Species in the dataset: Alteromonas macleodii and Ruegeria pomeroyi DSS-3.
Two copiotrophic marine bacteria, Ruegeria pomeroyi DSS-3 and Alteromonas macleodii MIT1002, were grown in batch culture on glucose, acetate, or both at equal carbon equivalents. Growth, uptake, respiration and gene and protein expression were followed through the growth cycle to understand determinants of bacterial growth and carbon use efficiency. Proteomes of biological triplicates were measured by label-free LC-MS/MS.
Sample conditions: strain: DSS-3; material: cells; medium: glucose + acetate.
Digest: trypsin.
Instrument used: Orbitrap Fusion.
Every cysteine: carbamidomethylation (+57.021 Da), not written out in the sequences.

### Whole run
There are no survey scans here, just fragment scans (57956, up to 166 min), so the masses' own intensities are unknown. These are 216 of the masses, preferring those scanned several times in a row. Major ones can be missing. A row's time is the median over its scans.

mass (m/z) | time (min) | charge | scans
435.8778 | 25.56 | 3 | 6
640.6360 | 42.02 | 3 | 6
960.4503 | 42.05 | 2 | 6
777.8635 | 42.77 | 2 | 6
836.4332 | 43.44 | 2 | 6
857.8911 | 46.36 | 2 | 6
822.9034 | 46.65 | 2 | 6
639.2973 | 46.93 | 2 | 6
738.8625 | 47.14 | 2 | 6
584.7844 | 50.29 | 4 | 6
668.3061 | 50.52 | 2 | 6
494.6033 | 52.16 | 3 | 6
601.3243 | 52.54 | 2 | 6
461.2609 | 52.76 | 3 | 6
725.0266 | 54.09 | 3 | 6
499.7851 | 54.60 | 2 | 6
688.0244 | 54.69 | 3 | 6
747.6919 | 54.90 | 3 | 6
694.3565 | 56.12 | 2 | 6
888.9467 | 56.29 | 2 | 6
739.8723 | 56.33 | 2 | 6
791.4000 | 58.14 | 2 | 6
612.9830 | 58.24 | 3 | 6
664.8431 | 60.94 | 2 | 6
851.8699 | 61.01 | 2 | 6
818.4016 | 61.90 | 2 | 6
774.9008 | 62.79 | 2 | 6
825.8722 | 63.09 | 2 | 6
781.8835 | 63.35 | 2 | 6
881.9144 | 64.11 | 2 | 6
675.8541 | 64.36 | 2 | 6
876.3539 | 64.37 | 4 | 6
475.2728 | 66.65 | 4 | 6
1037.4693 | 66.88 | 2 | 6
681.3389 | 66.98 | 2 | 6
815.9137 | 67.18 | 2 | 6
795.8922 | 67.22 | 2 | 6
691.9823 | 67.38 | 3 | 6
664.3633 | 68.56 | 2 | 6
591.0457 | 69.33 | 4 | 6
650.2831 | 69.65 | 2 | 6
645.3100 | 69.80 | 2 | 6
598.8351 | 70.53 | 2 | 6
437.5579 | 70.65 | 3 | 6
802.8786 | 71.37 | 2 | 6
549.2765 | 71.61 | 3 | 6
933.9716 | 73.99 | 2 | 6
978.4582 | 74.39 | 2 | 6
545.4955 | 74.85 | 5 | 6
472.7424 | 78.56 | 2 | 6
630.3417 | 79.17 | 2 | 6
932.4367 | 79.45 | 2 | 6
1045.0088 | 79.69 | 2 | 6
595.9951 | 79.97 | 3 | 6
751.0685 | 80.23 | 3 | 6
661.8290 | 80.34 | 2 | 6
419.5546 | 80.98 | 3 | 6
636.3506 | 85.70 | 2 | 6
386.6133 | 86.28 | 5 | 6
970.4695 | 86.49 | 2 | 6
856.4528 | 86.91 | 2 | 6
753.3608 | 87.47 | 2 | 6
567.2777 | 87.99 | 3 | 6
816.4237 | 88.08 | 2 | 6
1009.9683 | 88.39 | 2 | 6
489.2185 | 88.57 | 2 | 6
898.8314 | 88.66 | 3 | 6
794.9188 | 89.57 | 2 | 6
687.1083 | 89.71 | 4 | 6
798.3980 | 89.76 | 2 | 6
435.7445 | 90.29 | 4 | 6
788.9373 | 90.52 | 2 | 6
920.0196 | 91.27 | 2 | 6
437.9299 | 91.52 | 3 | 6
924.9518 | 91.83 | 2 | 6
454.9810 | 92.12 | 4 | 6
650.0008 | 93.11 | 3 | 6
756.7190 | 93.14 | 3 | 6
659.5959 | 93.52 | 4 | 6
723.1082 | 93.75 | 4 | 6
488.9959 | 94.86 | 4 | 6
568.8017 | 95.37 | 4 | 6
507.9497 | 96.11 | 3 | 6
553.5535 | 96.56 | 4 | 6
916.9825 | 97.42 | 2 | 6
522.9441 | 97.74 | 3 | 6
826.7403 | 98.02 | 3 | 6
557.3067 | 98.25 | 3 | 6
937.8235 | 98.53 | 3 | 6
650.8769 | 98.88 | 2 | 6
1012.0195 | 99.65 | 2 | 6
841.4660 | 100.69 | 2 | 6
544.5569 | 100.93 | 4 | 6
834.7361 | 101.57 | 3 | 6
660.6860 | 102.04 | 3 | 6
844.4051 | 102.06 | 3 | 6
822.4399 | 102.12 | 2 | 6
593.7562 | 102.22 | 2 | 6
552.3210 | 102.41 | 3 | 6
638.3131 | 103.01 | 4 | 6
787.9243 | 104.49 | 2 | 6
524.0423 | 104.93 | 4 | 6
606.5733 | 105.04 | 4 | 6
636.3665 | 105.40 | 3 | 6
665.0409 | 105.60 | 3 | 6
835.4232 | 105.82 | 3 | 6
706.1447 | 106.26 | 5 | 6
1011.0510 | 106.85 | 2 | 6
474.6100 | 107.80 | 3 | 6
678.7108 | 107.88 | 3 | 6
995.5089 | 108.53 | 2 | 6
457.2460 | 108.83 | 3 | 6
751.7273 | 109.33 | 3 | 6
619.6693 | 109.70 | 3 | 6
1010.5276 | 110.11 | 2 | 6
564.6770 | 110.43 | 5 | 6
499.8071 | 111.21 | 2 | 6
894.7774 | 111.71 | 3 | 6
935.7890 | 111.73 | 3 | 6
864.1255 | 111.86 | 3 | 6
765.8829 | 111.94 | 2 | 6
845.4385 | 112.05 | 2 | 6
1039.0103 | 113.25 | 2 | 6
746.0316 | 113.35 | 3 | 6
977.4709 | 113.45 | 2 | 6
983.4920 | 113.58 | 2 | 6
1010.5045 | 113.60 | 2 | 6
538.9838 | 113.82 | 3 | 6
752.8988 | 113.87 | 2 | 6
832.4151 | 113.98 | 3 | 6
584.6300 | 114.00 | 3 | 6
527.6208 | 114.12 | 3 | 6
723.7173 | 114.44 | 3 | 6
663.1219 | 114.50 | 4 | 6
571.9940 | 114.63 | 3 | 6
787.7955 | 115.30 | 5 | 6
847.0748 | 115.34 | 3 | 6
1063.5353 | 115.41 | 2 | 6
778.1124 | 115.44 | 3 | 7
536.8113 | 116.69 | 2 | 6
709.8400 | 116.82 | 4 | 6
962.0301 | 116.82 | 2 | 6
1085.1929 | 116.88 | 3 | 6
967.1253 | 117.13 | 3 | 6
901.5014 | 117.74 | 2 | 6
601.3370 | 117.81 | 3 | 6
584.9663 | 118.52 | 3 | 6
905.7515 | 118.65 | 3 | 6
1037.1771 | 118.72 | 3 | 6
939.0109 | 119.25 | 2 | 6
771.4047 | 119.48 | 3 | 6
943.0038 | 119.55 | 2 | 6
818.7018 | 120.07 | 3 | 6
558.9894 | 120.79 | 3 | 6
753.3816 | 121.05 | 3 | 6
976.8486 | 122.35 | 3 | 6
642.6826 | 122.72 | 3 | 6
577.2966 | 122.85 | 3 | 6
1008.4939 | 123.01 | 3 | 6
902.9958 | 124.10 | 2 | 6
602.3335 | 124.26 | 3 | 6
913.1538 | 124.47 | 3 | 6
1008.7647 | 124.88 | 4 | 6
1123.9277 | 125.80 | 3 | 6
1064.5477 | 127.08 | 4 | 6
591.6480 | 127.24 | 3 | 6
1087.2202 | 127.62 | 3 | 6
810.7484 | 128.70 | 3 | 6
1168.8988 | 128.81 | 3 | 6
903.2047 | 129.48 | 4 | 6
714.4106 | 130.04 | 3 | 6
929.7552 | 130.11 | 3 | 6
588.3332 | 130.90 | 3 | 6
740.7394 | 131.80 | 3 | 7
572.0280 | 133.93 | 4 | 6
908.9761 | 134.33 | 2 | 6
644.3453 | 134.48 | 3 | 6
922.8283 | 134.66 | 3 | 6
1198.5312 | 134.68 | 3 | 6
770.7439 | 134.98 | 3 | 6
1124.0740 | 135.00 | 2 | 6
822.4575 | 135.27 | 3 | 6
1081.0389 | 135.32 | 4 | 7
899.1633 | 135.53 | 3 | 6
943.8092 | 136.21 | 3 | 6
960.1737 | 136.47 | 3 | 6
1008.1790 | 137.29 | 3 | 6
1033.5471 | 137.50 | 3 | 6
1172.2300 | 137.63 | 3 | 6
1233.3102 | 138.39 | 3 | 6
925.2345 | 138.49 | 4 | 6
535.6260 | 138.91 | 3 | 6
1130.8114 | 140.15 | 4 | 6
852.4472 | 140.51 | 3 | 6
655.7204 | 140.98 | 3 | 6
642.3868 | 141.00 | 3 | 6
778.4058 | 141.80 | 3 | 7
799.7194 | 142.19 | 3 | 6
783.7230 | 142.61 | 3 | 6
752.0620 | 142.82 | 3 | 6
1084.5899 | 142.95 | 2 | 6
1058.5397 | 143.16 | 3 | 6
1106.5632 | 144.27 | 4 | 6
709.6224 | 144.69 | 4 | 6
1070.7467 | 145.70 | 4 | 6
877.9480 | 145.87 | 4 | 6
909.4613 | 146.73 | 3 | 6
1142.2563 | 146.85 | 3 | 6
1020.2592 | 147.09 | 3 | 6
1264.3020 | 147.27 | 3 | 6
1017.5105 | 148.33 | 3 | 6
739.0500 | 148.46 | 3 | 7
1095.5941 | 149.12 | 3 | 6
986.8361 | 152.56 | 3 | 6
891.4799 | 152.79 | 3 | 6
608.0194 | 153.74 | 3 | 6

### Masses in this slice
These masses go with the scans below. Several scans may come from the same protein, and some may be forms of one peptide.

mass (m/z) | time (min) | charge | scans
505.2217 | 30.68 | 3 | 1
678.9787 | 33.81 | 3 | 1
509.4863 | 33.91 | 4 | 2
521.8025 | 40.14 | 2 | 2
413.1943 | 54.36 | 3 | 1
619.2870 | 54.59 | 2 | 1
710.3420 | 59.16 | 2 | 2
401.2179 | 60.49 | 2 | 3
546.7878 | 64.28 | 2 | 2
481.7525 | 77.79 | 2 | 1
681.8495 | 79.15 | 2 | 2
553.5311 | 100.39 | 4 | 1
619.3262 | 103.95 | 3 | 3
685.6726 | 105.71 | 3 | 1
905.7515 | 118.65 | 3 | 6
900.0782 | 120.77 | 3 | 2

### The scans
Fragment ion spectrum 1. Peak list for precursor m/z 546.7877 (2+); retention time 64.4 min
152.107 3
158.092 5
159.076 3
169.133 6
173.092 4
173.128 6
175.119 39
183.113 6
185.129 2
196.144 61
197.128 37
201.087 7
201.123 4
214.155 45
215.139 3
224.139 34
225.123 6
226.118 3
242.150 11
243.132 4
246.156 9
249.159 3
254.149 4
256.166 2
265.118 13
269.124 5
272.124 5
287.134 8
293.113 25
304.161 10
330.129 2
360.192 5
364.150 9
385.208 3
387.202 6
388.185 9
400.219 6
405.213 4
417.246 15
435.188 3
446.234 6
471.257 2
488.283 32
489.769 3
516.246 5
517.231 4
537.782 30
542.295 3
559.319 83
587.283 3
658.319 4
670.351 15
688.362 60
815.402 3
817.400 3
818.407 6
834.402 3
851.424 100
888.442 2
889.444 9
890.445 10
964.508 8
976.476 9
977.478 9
Peak assignments:
175.119	y1 +R
304.161	y2 +E
417.246	y3 +L
488.283	y4 +A
559.319	y5 +A
688.362	y6 +E
851.424	y7 +Y
964.508	y8 +L
242.150	b2 +QL
405.213	b3 +Y
158.092	y1-NH3
287.134	y2-NH3
400.219	y3-NH3
471.257	y4-NH3
542.295	y5-NH3
670.351	y6-H2O
834.402	y7-NH3
224.139	b2-H2O
225.123	b2-NH3
387.202	b3-H2O
388.185	b3-NH3
516.246	b4-H2O
517.231	b4-NH3
587.283	b5-H2O
658.319	b6-H2O
214.155	a2
537.782	precursor-H2O++
173.092	EA-CO internal
185.129	AL internal
201.087	EA internal
215.139	LE-CO internal
243.132	LE internal
256.166	AAL internal
265.118	YE-CO internal
272.124	EAA internal
293.113	YE internal
364.150	YEA internal
385.208	EAAL internal
435.188	YEAA internal
First choice: QLYEAALER (confident, 99%)
Source protein: Transcriptional regulator, CarD family (SPO1420, Q5LTJ4)

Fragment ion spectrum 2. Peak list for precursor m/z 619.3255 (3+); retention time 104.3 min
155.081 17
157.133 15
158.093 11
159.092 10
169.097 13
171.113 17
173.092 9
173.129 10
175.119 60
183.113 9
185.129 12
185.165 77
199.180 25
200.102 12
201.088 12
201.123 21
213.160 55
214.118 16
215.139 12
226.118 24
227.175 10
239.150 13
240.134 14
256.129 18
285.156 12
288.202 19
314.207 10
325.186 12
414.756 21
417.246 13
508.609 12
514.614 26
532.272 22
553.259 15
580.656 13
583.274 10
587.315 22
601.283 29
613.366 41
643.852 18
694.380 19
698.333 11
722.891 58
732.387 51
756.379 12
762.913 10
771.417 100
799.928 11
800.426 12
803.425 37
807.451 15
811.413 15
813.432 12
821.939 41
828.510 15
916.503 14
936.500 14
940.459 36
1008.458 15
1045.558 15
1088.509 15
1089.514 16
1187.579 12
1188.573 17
Peak assignments:
175.119	y1 +R
288.202	y2 +I
417.246	y3 +E
532.272	y4 +D
732.387	y6 +SI
803.425	y7 +A
916.503	y8 +I
1045.558	y9 +E
799.928	y14++
601.283	b5
698.333	b6 +P
811.413	b7 +I
940.459	b8 +E
158.093	y1-NH3
240.134	b2-H2O
583.274	b5-H2O
800.426	y14++ isotope
First choice: KEDLDPIEIASIDEIR (confident, 99%)
Source protein: Phenylacetate-coenzyme A ligase (paaF, Q5LVG0)

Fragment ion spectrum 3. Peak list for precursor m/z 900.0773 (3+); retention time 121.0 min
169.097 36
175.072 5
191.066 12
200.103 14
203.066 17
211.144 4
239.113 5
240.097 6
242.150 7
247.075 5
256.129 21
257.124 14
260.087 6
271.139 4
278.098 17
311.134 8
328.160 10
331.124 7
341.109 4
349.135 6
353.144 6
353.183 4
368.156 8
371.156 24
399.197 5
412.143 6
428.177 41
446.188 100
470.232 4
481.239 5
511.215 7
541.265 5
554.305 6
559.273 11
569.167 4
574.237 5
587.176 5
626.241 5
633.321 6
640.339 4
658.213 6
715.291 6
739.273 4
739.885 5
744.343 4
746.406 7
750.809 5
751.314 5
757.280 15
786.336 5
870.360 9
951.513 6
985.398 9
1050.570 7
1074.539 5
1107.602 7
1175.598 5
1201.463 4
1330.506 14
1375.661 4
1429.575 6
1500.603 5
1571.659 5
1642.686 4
Peak assignments:
191.066	y2 +DG
278.098	y3 +S
349.135	y4 +A
446.188	y5 +P
559.273	y6 +L
247.075	b2 +MD
587.176	b6
658.213	b7 +A
757.280	b8 +V
870.360	b9 +L
985.398	b10 +D
1201.463	b12 +SE
1330.506	b13 +E
1429.575	b14 +V
1500.603	b15 +A
1571.659	b16 +A
1642.686	b17 +A
260.087	y3-H2O
331.124	y4-H2O
428.177	y5-H2O
541.265	y6-H2O
569.167	b6-H2O
739.273	b8-H2O
169.097	PA internal
175.072	DS-CO internal
200.103	AQ internal
203.066	DS internal
211.144	LP internal
242.150	VAA internal
256.129	PAS internal
257.124	QQ internal
271.139	AAQ internal
328.160	AQQ internal
341.109	DAN(-nh3)G internal
371.156	PASD internal
399.197	AAQQ internal
First choice: MDAN(-nh3)GDAVLDSEEVAAAQQAGLLPASDG (likely, 70%)
Source protein: EF-hand domain-containing protein (SPO2135, Q5LRJ2), if the peptide is right

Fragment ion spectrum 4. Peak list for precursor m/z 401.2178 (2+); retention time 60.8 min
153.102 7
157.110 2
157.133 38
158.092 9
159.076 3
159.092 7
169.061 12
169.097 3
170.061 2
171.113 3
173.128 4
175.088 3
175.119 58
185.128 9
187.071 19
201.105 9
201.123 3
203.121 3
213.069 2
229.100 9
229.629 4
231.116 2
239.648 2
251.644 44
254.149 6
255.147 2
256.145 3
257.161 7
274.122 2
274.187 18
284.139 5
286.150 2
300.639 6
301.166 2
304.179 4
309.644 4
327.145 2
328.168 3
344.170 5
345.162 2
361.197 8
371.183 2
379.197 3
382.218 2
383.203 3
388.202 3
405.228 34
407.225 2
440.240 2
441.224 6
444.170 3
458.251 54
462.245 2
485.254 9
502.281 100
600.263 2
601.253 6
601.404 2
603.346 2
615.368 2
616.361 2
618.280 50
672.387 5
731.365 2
Peak assignments:
175.119	y1 +R
274.187	y2 +V
405.228	y3 +M
502.281	y4 +P
251.644	y4++
615.368	y5 +L
672.387	y6 +G
187.071	b2 +EG
157.110	y1-H2O
158.092	y1-NH3
257.161	y2-NH3
388.202	y3-NH3
485.254	y4-NH3
169.061	b2-H2O
379.197	b4-H2O
159.076	a2
171.113	GL internal
201.105	PM-CO internal
203.121	MV-CO internal
229.100	PM internal
231.116	MV internal
328.168	PMV internal
First choice: EGLPMVR (confident, 99%)
Source protein: Phenylacetate-coenzyme A ligase (paaF, Q5LVG0)

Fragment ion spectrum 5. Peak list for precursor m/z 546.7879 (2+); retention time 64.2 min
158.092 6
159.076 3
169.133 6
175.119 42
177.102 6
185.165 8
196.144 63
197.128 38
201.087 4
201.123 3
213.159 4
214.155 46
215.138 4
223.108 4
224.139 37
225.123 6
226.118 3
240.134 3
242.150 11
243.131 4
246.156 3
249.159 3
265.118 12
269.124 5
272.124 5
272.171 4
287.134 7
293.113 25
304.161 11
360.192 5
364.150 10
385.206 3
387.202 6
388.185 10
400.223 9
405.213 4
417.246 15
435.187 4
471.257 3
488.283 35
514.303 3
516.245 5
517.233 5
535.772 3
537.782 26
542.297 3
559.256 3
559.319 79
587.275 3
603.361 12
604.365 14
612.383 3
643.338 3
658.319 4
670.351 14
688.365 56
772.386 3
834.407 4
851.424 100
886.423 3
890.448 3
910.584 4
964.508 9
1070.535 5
Same precursor as scan 1 and at about the same time. The peaks in common include scan 1's y1, y2, y3, y4, y5, y6, y7 and y8.
Peak assignments:
175.119	y1 +R
304.161	y2 +E
417.246	y3 +L
488.283	y4 +A
559.319	y5 +A
688.365	y6 +E
851.424	y7 +Y
964.508	y8 +L
242.150	b2 +QL
405.213	b3 +Y
158.092	y1-NH3
287.134	y2-NH3
471.257	y4-NH3
542.297	y5-NH3
670.351	y6-H2O
224.139	b2-H2O
225.123	b2-NH3
387.202	b3-H2O
388.185	b3-NH3
516.245	b4-H2O
517.233	b4-NH3
658.319	b6-H2O
772.386	b7-NH3
214.155	a2
537.782	precursor-H2O++
201.087	EA internal
215.138	LE-CO internal
243.131	LE internal
265.118	YE-CO internal
272.124	EAA internal
293.113	YE internal
364.150	YEA internal
385.206	EAAL internal
435.187	YEAA internal
First choice: QLYEAALER (confident, 99%)
Source protein: Transcriptional regulator, CarD family (SPO1420, Q5LTJ4)

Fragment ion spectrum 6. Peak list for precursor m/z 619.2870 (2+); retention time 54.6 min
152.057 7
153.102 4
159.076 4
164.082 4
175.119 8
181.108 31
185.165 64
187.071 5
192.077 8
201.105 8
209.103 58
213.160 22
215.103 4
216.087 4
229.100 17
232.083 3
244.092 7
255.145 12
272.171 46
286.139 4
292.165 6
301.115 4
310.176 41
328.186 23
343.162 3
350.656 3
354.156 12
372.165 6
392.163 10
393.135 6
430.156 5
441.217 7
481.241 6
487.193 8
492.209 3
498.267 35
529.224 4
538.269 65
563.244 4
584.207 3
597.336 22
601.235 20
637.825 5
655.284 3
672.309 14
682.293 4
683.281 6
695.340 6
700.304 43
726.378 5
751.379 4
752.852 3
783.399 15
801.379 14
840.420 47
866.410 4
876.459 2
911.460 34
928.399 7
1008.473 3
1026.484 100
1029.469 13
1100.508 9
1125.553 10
Peak assignments:
310.176	y2 +YK
441.217	y3 +M
538.269	y4 +P
751.379	y6 +NV
866.410	y7 +D
1029.469	y8 +Y
1100.508	y9 +A
209.103	b2 +HA
372.165	b3 +Y
487.193	b4 +D
601.235	b5 +N
700.304	b6 +V
350.656	b6++
928.399	b8 +PM
292.165	y2-H2O
354.156	b3-H2O
584.207	b5-NH3
682.293	b6-H2O
683.281	b6-NH3
181.108	a2
672.309	a6
392.163	PMY internal
492.209	YDNV internal
First choice: HAYDNVPMYK (confident, 99%)
Source protein: Phenylacetate-coenzyme A ligase (paaF, Q5LVG0)
Probable co-eluting peptide: IVDAGGEVPEPR, 2+, precursor 619.82. Ions: y1 175.119, b2 213.160, y2 272.171, b3 328.186, y4 498.267, y5 597.336, y6 726.378, y7 783.399, y8 840.420, y9 911.460, y10 1026.484, y11 1125.553

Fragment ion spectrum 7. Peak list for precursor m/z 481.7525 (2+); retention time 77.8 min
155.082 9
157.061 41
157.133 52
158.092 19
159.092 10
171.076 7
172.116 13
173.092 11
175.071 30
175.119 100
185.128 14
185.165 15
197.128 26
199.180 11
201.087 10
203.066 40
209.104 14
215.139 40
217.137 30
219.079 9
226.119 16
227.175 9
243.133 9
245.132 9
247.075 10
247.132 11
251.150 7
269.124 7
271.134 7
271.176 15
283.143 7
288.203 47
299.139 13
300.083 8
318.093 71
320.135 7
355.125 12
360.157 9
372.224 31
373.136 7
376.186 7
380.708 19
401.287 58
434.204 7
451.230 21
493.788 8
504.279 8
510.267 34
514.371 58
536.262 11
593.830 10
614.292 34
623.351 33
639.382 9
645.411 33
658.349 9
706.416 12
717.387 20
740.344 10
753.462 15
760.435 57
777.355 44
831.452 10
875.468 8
Peak assignments:
175.119	y1 +R
288.203	y2 +L
401.287	y3 +I
514.371	y4 +I
645.411	y5 +M
760.435	y6 +D
875.468	y7 +D
203.066	b2 +SD
318.093	b3 +D
158.092	y1-NH3
271.176	y2-NH3
300.083	b3-H2O
175.071	a2
199.180	II-CO internal
217.137	MI-CO internal
219.079	DM-CO internal
227.175	II internal
245.132	MI internal
247.075	DM internal
360.157	DMI internal
First choice: SDDMIILR (confident, 99%)
Source protein: Phenylacetate-coenzyme A ligase (paaF, Q5LVG0)

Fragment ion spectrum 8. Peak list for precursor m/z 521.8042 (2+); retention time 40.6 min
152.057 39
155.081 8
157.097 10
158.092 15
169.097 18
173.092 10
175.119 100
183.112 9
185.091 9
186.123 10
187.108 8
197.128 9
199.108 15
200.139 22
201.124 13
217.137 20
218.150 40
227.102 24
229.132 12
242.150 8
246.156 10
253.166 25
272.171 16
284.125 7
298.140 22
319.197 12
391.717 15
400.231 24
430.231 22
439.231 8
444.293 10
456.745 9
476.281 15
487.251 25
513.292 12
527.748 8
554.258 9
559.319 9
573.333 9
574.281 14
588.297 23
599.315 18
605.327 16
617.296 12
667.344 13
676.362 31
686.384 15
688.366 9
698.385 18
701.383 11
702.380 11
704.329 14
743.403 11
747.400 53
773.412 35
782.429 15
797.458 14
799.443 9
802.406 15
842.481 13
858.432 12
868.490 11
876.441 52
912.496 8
Peak assignments:
175.119	y1 +R
246.156	y2 +A
444.293	y4 +VV
573.333	y5 +E
702.380	y6 +E
773.412	y7 +A
599.315	b5
698.385	b6 +V
797.458	b7 +V
868.490	b8 +A
158.092	y1-NH3
229.132	y2-NH3
912.496	y8-NH3
456.745	y8-NH3++
253.166	b2-NH3
513.292	precursor-NH3++
First choice: LRAEEVVAR (confident, 99%)
Source protein: Transcriptional regulator, GntR family (SPOA0149, Q5LL78)
Probable co-eluting peptide: APEAAETLSR, 2+, precursor 522.77. Ions: b2 169.097, b3 298.140, y4 476.281, y5 605.327, y6 676.362, y7 747.400, y8 876.441

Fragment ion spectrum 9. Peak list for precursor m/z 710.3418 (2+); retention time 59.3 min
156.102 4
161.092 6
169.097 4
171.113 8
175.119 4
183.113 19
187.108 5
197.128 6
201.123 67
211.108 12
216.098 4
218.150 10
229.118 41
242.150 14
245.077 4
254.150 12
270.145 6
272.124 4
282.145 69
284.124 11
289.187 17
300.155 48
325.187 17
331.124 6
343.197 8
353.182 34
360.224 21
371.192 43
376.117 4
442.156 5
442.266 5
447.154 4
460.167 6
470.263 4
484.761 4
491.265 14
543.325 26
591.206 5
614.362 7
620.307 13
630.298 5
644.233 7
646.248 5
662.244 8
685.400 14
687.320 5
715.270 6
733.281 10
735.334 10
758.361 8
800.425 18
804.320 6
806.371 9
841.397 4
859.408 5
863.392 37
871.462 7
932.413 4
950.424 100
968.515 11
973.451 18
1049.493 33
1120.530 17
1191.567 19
Peak assignments:
218.150	y2 +AK
289.187	y3 +A
360.224	y4 +A
491.265	y5 +M
620.307	y6 +E
735.334	y7 +D
806.371	y8 +A
863.392	y9 +G
950.424	y10 +S
1049.493	y11 +V
1120.530	y12 +A
1191.567	y13 +A
229.118	b2 +EV
300.155	b3 +A
371.192	b4 +A
470.263	b5 +V
343.197	y4-NH3
932.413	y10-H2O
211.108	b2-H2O
282.145	b3-H2O
353.182	b4-H2O
201.123	a2
442.266	a5
169.097	VS-H2O internal
171.113	VA internal
187.108	VS internal
216.098	SGA internal
242.150	VAA internal
245.077	DE internal
331.124	SGAD internal
376.117	DEM internal
447.154	ADEM internal
First choice: EVAAVSGADEMAAAK (confident, 99%)
Source protein: Transcriptional regulator, CarD family (SPO1420, Q5LTJ4)

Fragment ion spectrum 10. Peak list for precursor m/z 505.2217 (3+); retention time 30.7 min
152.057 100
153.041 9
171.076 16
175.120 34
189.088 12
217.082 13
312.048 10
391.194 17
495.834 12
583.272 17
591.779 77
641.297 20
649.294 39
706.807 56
Peak assignments:
175.120	y1 +R
391.194	y3 +SE
591.779	y9++
649.294	y10++ +D
706.807	y11++ +D
217.082	b2 +TD
583.272	y9-NH3++
189.088	a2
First choice: TDDQREQSYSER (confident, 99%)
Source protein: Transcriptional regulator, CarD family (SPO1420, Q5LTJ4)

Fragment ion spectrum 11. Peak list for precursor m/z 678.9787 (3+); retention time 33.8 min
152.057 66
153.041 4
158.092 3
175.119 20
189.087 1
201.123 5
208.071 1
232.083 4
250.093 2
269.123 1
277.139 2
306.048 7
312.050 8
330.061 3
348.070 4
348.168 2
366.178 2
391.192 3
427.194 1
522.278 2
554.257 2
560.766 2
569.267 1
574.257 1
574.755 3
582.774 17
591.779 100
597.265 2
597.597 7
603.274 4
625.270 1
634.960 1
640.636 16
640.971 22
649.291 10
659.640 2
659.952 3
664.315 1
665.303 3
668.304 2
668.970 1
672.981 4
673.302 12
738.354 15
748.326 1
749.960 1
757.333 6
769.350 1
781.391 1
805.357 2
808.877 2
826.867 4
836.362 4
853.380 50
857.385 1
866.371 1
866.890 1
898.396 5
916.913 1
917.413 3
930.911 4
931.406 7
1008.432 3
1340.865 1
Compared with scan 10, the neutral mass is about 521.27 Da heavier. Shared peaks include scan 10's y1, y3, y9++ and y10++. Moved by the same mass: scan 10's b2 to 738.354 (b6 here).
Peak assignments:
175.119	y1 +R
391.192	y3 +SE
554.257	y4 +Y
769.350	y6 +QS
898.396	y7 +E
591.779	y9++ +QR
649.291	y10++ +D
757.333	y12++ +TD
640.636	y15+++ +LHR
366.178	b3 +DLH
522.278	b4 +R
738.354	b6 +TD
853.380	b7 +D
427.194	b7++
569.267	b9++ +QR
930.911	b15++
158.092	y1-NH3
582.774	y9-H2O++
748.326	y12-H2O++
826.867	y13-NH3++
348.168	b3-H2O
836.362	b7-NH3
560.766	b9-NH3++
857.385	b14-H2O++
201.123	a2
672.981	precursor-H2O+++
673.302	precursor-NH3+++
640.971	y15+++ isotope
931.406	b15++ isotope
First choice: DLHRTDDQREQSYSER (confident, 99%)
Source protein: Transcriptional regulator, CarD family (SPO1420, Q5LTJ4)

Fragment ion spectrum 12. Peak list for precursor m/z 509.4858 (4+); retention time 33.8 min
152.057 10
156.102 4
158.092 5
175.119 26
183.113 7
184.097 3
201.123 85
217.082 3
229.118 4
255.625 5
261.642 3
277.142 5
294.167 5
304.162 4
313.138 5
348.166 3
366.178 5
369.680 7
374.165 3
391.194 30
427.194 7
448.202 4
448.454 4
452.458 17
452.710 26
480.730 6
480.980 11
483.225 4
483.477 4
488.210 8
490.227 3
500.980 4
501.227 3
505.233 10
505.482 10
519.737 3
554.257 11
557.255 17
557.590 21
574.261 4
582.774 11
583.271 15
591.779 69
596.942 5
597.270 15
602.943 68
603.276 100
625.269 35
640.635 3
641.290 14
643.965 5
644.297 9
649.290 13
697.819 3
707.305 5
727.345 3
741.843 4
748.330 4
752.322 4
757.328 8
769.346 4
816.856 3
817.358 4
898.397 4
Same neutral mass as scan 11, in a different charge state and at about the same time. The peaks in common include that scan's y3, y4, y6, y7, y9++, y10++, y12++ and y15+++.
Peak assignments:
175.119	y1 +R
304.162	y2 +E
391.194	y3 +S
554.257	y4 +Y
641.290	y5 +S
769.346	y6 +Q
898.397	y7 +E
591.779	y9++ +QR
649.290	y10++ +D
757.328	y12++ +TD
557.255	y13+++ +R
602.943	y14+++ +H
452.458	y14++++
640.635	y15+++ +L
480.730	y15++++
229.118	b2 +DL
366.178	b3 +H
261.642	b4++ +R
369.680	b6++ +TD
427.194	b7++ +D
697.819	b11++
158.092	y1-NH3
374.165	y3-NH3
752.322	y6-NH3
582.774	y9-H2O++
583.271	y9-NH3++
748.330	y12-H2O++
348.166	b3-H2O
201.123	a2
505.233	precursor-NH3++++
217.082	TD internal
294.167	HR internal
488.210	RTDD internal
452.710	y14++++ isotope
480.980	y15++++ isotope
505.482	precursor-NH3++++ isotope
557.590	y13+++ isotope
603.276	y14+++ isotope
First choice: DLHRTDDQREQSYSER (confident, 99%)
Source protein: Transcriptional regulator, CarD family (SPO1420, Q5LTJ4)

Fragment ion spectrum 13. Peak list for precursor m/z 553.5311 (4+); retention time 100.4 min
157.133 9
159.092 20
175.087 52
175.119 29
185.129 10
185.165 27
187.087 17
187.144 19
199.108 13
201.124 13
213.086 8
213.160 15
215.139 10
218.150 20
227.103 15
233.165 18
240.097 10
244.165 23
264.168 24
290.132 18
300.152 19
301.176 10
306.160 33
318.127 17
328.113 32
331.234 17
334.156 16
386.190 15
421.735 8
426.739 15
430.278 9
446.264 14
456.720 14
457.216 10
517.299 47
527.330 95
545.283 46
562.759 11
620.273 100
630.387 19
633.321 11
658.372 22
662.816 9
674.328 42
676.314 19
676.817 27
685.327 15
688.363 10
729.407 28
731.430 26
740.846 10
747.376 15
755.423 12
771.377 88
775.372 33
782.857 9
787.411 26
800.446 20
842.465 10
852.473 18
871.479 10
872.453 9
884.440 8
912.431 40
Peak assignments:
218.150	y2 +AK
331.234	y3 +L
446.264	y4 +D
517.299	y5 +A
630.387	y6 +L
731.430	y7 +T
676.314	b6
775.372	b7 +V
912.431	b8 +H
456.720	b8++
562.759	b10++ +PD
620.273	b11++ +D
676.817	b12++ +L
740.846	b13++ +Q
201.124	y2-NH3
842.465	y8-NH3
421.735	y8-NH3++
782.857	b14-NH3++
747.376	a7
884.440	a8
328.113	PDD internal
First choice: RFDEAGVHPDDLQTLADLAK (confident, 99%)
Source protein: Phenylacetate-coenzyme A ligase (paaF, Q5LVG0)

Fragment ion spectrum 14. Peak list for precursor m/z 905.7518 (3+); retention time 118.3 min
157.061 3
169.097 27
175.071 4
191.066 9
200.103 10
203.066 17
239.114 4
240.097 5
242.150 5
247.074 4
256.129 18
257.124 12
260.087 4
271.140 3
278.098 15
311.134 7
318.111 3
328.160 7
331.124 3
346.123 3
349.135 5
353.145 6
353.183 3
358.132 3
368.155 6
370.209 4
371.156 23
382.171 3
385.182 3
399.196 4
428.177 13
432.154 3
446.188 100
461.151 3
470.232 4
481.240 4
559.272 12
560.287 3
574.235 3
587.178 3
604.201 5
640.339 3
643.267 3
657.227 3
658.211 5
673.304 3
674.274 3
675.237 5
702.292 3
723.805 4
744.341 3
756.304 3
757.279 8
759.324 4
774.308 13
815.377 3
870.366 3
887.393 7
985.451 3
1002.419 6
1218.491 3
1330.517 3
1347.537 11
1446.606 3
Peak assignments:
191.066	y2 +DG
278.098	y3 +S
349.135	y4 +A
446.188	y5 +P
559.272	y6 +L
247.074	b2 +MD
318.111	b3 +A
432.154	b4 +N
604.201	b6 +GD
675.237	b7 +A
774.308	b8 +V
887.393	b9 +L
1002.419	b10 +D
1218.491	b12 +SE
1347.537	b13 +E
1446.606	b14 +V
260.087	y3-H2O
331.124	y4-H2O
428.177	y5-H2O
587.178	b6-NH3
657.227	b7-H2O
658.211	b7-NH3
756.304	b8-H2O
757.279	b8-NH3
870.366	b9-NH3
1330.517	b13-NH3
169.097	PA internal
175.071	DS-CO internal
200.103	AQ internal
203.066	DS internal
242.150	VAA internal
256.129	PAS internal
257.124	QQ internal
271.140	AAQ internal
328.160	AQQ internal
346.123	SEE internal
370.209	QAGL internal
371.156	PASD internal
385.182	QQAG internal
399.196	AAQQ internal
461.151	DSEE internal
First choice: MDANGDAVLDSEEVAAAQQAGLLPASDG (confident, 99%)
Source protein: EF-hand domain-containing protein (SPO2135, Q5LRJ2)

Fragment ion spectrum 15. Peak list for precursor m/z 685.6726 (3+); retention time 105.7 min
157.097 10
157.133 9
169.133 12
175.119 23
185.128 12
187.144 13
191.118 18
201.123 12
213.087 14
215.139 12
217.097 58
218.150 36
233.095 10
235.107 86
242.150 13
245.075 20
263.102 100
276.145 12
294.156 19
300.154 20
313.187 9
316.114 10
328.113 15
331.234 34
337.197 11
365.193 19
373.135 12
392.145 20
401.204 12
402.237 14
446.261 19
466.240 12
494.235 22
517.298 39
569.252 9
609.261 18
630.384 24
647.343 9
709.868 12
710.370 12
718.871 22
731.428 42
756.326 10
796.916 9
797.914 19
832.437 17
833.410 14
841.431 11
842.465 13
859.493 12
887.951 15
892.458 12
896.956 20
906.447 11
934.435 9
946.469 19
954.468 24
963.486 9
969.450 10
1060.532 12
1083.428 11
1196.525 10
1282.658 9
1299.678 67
Against scan 13, the neutral mass is about 156.10 Da lighter. The peaks in common include scan 13's y2, y3, y4, y5, y6 and y7. Moved by the same mass: that scan's b8 to 756.326 (b7 here).
Peak assignments:
218.150	y2 +AK
331.234	y3 +L
446.261	y4 +D
517.298	y5 +A
630.384	y6 +L
731.428	y7 +T
859.493	y8 +Q
1299.678	y12
718.871	y13++ +H
796.916	y15++ +GV
832.437	y16++ +A
896.956	y17++ +E
954.468	y18++ +D
263.102	b2 +FD
392.145	b3 +E
756.326	b7
1083.428	b10 +PDD
1196.525	b11 +L
201.123	y2-NH3
842.465	y8-NH3
1282.658	y12-NH3
709.868	y13-H2O++
887.951	y17-H2O++
235.107	a2
157.097	GV internal
157.133	LA-CO internal
185.128	LA internal
187.144	TL-CO internal
213.087	PD internal
215.139	TL internal
242.150	LQ internal
245.075	DE internal
294.156	GVH internal
300.154	LAD internal
316.114	DEA internal
328.113	PDD internal
365.193	AGVH internal
373.135	DEAG internal
401.204	TLAD internal
569.252	PDDLQ internal
710.370	y13-H2O++ isotope
First choice: FDEAGVHPDDLQTLADLAK (confident, 99%)
Source protein: Phenylacetate-coenzyme A ligase (paaF, Q5LVG0)

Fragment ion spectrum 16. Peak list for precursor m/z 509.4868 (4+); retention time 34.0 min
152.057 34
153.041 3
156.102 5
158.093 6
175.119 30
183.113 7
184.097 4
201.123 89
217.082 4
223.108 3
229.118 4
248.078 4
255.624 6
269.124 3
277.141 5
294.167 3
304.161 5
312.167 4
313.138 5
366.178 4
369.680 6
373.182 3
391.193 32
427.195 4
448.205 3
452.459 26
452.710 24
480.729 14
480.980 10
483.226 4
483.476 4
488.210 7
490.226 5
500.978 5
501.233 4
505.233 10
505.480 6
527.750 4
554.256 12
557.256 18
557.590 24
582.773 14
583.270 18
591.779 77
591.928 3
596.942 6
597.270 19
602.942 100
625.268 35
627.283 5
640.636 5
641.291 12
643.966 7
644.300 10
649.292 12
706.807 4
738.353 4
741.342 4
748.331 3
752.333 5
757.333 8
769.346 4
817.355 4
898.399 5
The same neutral mass as scan 11, at another charge and at about the same time. Recurring here: that scan's y3, y4, y6, y7, y9++, y10++, y12++ and y15+++.
Peak assignments:
175.119	y1 +R
304.161	y2 +E
391.193	y3 +S
554.256	y4 +Y
641.291	y5 +S
769.346	y6 +Q
898.399	y7 +E
527.750	y8++ +R
591.779	y9++ +Q
649.292	y10++ +D
706.807	y11++ +D
757.333	y12++ +T
557.256	y13+++ +R
602.942	y14+++ +H
452.459	y14++++
640.636	y15+++ +L
480.729	y15++++
229.118	b2 +DL
366.178	b3 +H
312.167	b5++ +RT
738.353	b6 +D
369.680	b6++
427.195	b7++ +D
741.342	b12++
158.093	y1-NH3
373.182	y3-H2O
582.773	y9-H2O++
583.270	y9-NH3++
748.331	y12-H2O++
201.123	a2
505.233	precursor-NH3++++
217.082	TD internal
294.167	HR internal
488.210	RTDD internal
452.710	y14++++ isotope
480.980	y15++++ isotope
505.480	precursor-NH3++++ isotope
557.590	y13+++ isotope
First choice: DLHRTDDQREQSYSER (confident, 99%)
Source protein: Transcriptional regulator, CarD family (SPO1420, Q5LTJ4)

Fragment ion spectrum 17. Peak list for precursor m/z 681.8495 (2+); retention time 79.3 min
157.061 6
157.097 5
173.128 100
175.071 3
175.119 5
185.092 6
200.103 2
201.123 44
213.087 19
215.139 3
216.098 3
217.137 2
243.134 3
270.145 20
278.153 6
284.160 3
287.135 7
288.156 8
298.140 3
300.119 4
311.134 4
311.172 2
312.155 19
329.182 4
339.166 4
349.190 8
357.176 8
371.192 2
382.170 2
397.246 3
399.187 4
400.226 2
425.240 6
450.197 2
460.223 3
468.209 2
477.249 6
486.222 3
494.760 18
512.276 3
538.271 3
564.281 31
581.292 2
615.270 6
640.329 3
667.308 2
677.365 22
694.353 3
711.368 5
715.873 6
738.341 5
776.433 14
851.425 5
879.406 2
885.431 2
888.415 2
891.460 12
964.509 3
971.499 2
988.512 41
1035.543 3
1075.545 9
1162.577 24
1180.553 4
Peak assignments:
278.153	y2 +MK
349.190	y3 +A
477.249	y4 +Q
564.281	y5 +S
677.365	y6 +I
776.433	y7 +V
891.460	y8 +D
988.512	y9 +P
494.760	y9++
1075.545	y10 +S
538.271	y10++
1162.577	y11 +S
201.123	b2 +SL
288.156	b3 +S
460.223	y4-NH3
270.145	b3-H2O
357.176	b4-H2O
173.128	a2
157.061	SS-H2O internal
157.097	SP-CO internal
175.071	SS internal
185.092	SP internal
200.103	QA internal
213.087	PD internal
216.098	SQ internal
287.135	SQA internal
300.119	SPD internal
311.172	ISQ-H2O internal
312.155	PDV internal
329.182	ISQ internal
399.187	SPDV internal
425.240	PDVI internal
640.329	PDVISQ internal
First choice: SLSSPDVISQAMK (confident, 99%)
Source protein: Transcriptional regulator, CarD family (SPO1420, Q5LTJ4)

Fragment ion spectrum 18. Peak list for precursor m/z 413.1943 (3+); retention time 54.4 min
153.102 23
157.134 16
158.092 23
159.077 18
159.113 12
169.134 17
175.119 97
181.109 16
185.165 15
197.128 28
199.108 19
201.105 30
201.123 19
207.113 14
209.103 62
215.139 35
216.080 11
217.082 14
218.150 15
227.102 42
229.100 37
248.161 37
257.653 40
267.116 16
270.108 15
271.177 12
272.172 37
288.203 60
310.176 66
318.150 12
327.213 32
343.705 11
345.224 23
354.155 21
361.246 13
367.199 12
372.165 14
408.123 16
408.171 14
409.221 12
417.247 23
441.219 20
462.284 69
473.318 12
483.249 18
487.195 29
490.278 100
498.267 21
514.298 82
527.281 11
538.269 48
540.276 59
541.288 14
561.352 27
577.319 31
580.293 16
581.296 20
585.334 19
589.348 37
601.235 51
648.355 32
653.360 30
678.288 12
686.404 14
The same neutral mass as scan 6, at another charge and at about the same time. The peaks in common include scan 6's b2, b3, b4, b5, y2, y3 and y4.
Peak assignments:
310.176	y2 +YK
441.219	y3 +M
538.269	y4 +P
209.103	b2 +HA
372.165	b3 +Y
487.195	b4 +D
601.235	b5 +N
354.155	b3-H2O
181.109	a2
First choice: HAYDNVPMYK (confident, 99%)
Source protein: Phenylacetate-coenzyme A ligase (paaF, Q5LVG0)
Probable co-eluting peptide: KGAPEGLAPEIR, 3+, precursor 413.23. Ions: y1 175.119, y2 288.203, y3 417.247, y4 514.298, b6 540.276, y5 585.334, b7 653.360

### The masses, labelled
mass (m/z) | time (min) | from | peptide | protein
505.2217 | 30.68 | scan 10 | TDDQREQSYSER | Transcriptional regulator, CarD family (Q5LTJ4)
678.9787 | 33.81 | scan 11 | DLHRTDDQREQSYSER | Transcriptional regulator, CarD family (Q5LTJ4)
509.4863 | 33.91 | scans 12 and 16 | DLHRTDDQREQSYSER | Transcriptional regulator, CarD family (Q5LTJ4)
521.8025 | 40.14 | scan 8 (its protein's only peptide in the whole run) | LRAEEVVAR | Transcriptional regulator, GntR family (Q5LL78) (rests on one peptide)
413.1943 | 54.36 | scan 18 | HAYDNVPMYK | paaF
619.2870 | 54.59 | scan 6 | HAYDNVPMYK | paaF
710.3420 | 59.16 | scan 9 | EVAAVSGADEMAAAK | Transcriptional regulator, CarD family (Q5LTJ4)
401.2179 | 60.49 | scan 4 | EGLPMVR | paaF
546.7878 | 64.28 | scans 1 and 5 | QLYEAALER | Transcriptional regulator, CarD family (Q5LTJ4)
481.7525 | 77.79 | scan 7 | SDDMIILR | paaF
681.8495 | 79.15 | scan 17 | SLSSPDVISQAMK | Transcriptional regulator, CarD family (Q5LTJ4)
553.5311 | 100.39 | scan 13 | RFDEAGVHPDDLQTLADLAK | paaF
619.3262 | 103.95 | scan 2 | KEDLDPIEIASIDEIR | paaF
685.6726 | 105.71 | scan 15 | FDEAGVHPDDLQTLADLAK | paaF
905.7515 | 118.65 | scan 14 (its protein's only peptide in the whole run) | MDANGDAVLDSEEVAAAQQAGLLPASDG | EF-hand domain-containing protein (Q5LRJ2) (rests on one peptide)
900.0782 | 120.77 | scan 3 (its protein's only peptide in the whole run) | MDAN(-nh3)GDAVLDSEEVAAAQQAGLLPASDG (uncertain) | EF-hand domain-containing protein (Q5LRJ2), if the peptide is right (rests on one peptide)

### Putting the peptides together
- Scans 1, 5, 9, 10, 11, 12, 16 and 17: 5 peptides of Transcriptional regulator, CarD family (SPO1420, Q5LTJ4). These scans cover residues 66-78, 116-140 and 144-158 of its 169 residues.
- Scans 2, 4, 6, 7, 13, 15 and 18: 6 peptides of Phenylacetate-coenzyme A ligase (paaF, Q5LVG0). These scans cover residues 8-23, 36-45, 47-66, 298-304 and 331-338 of its 436 residues.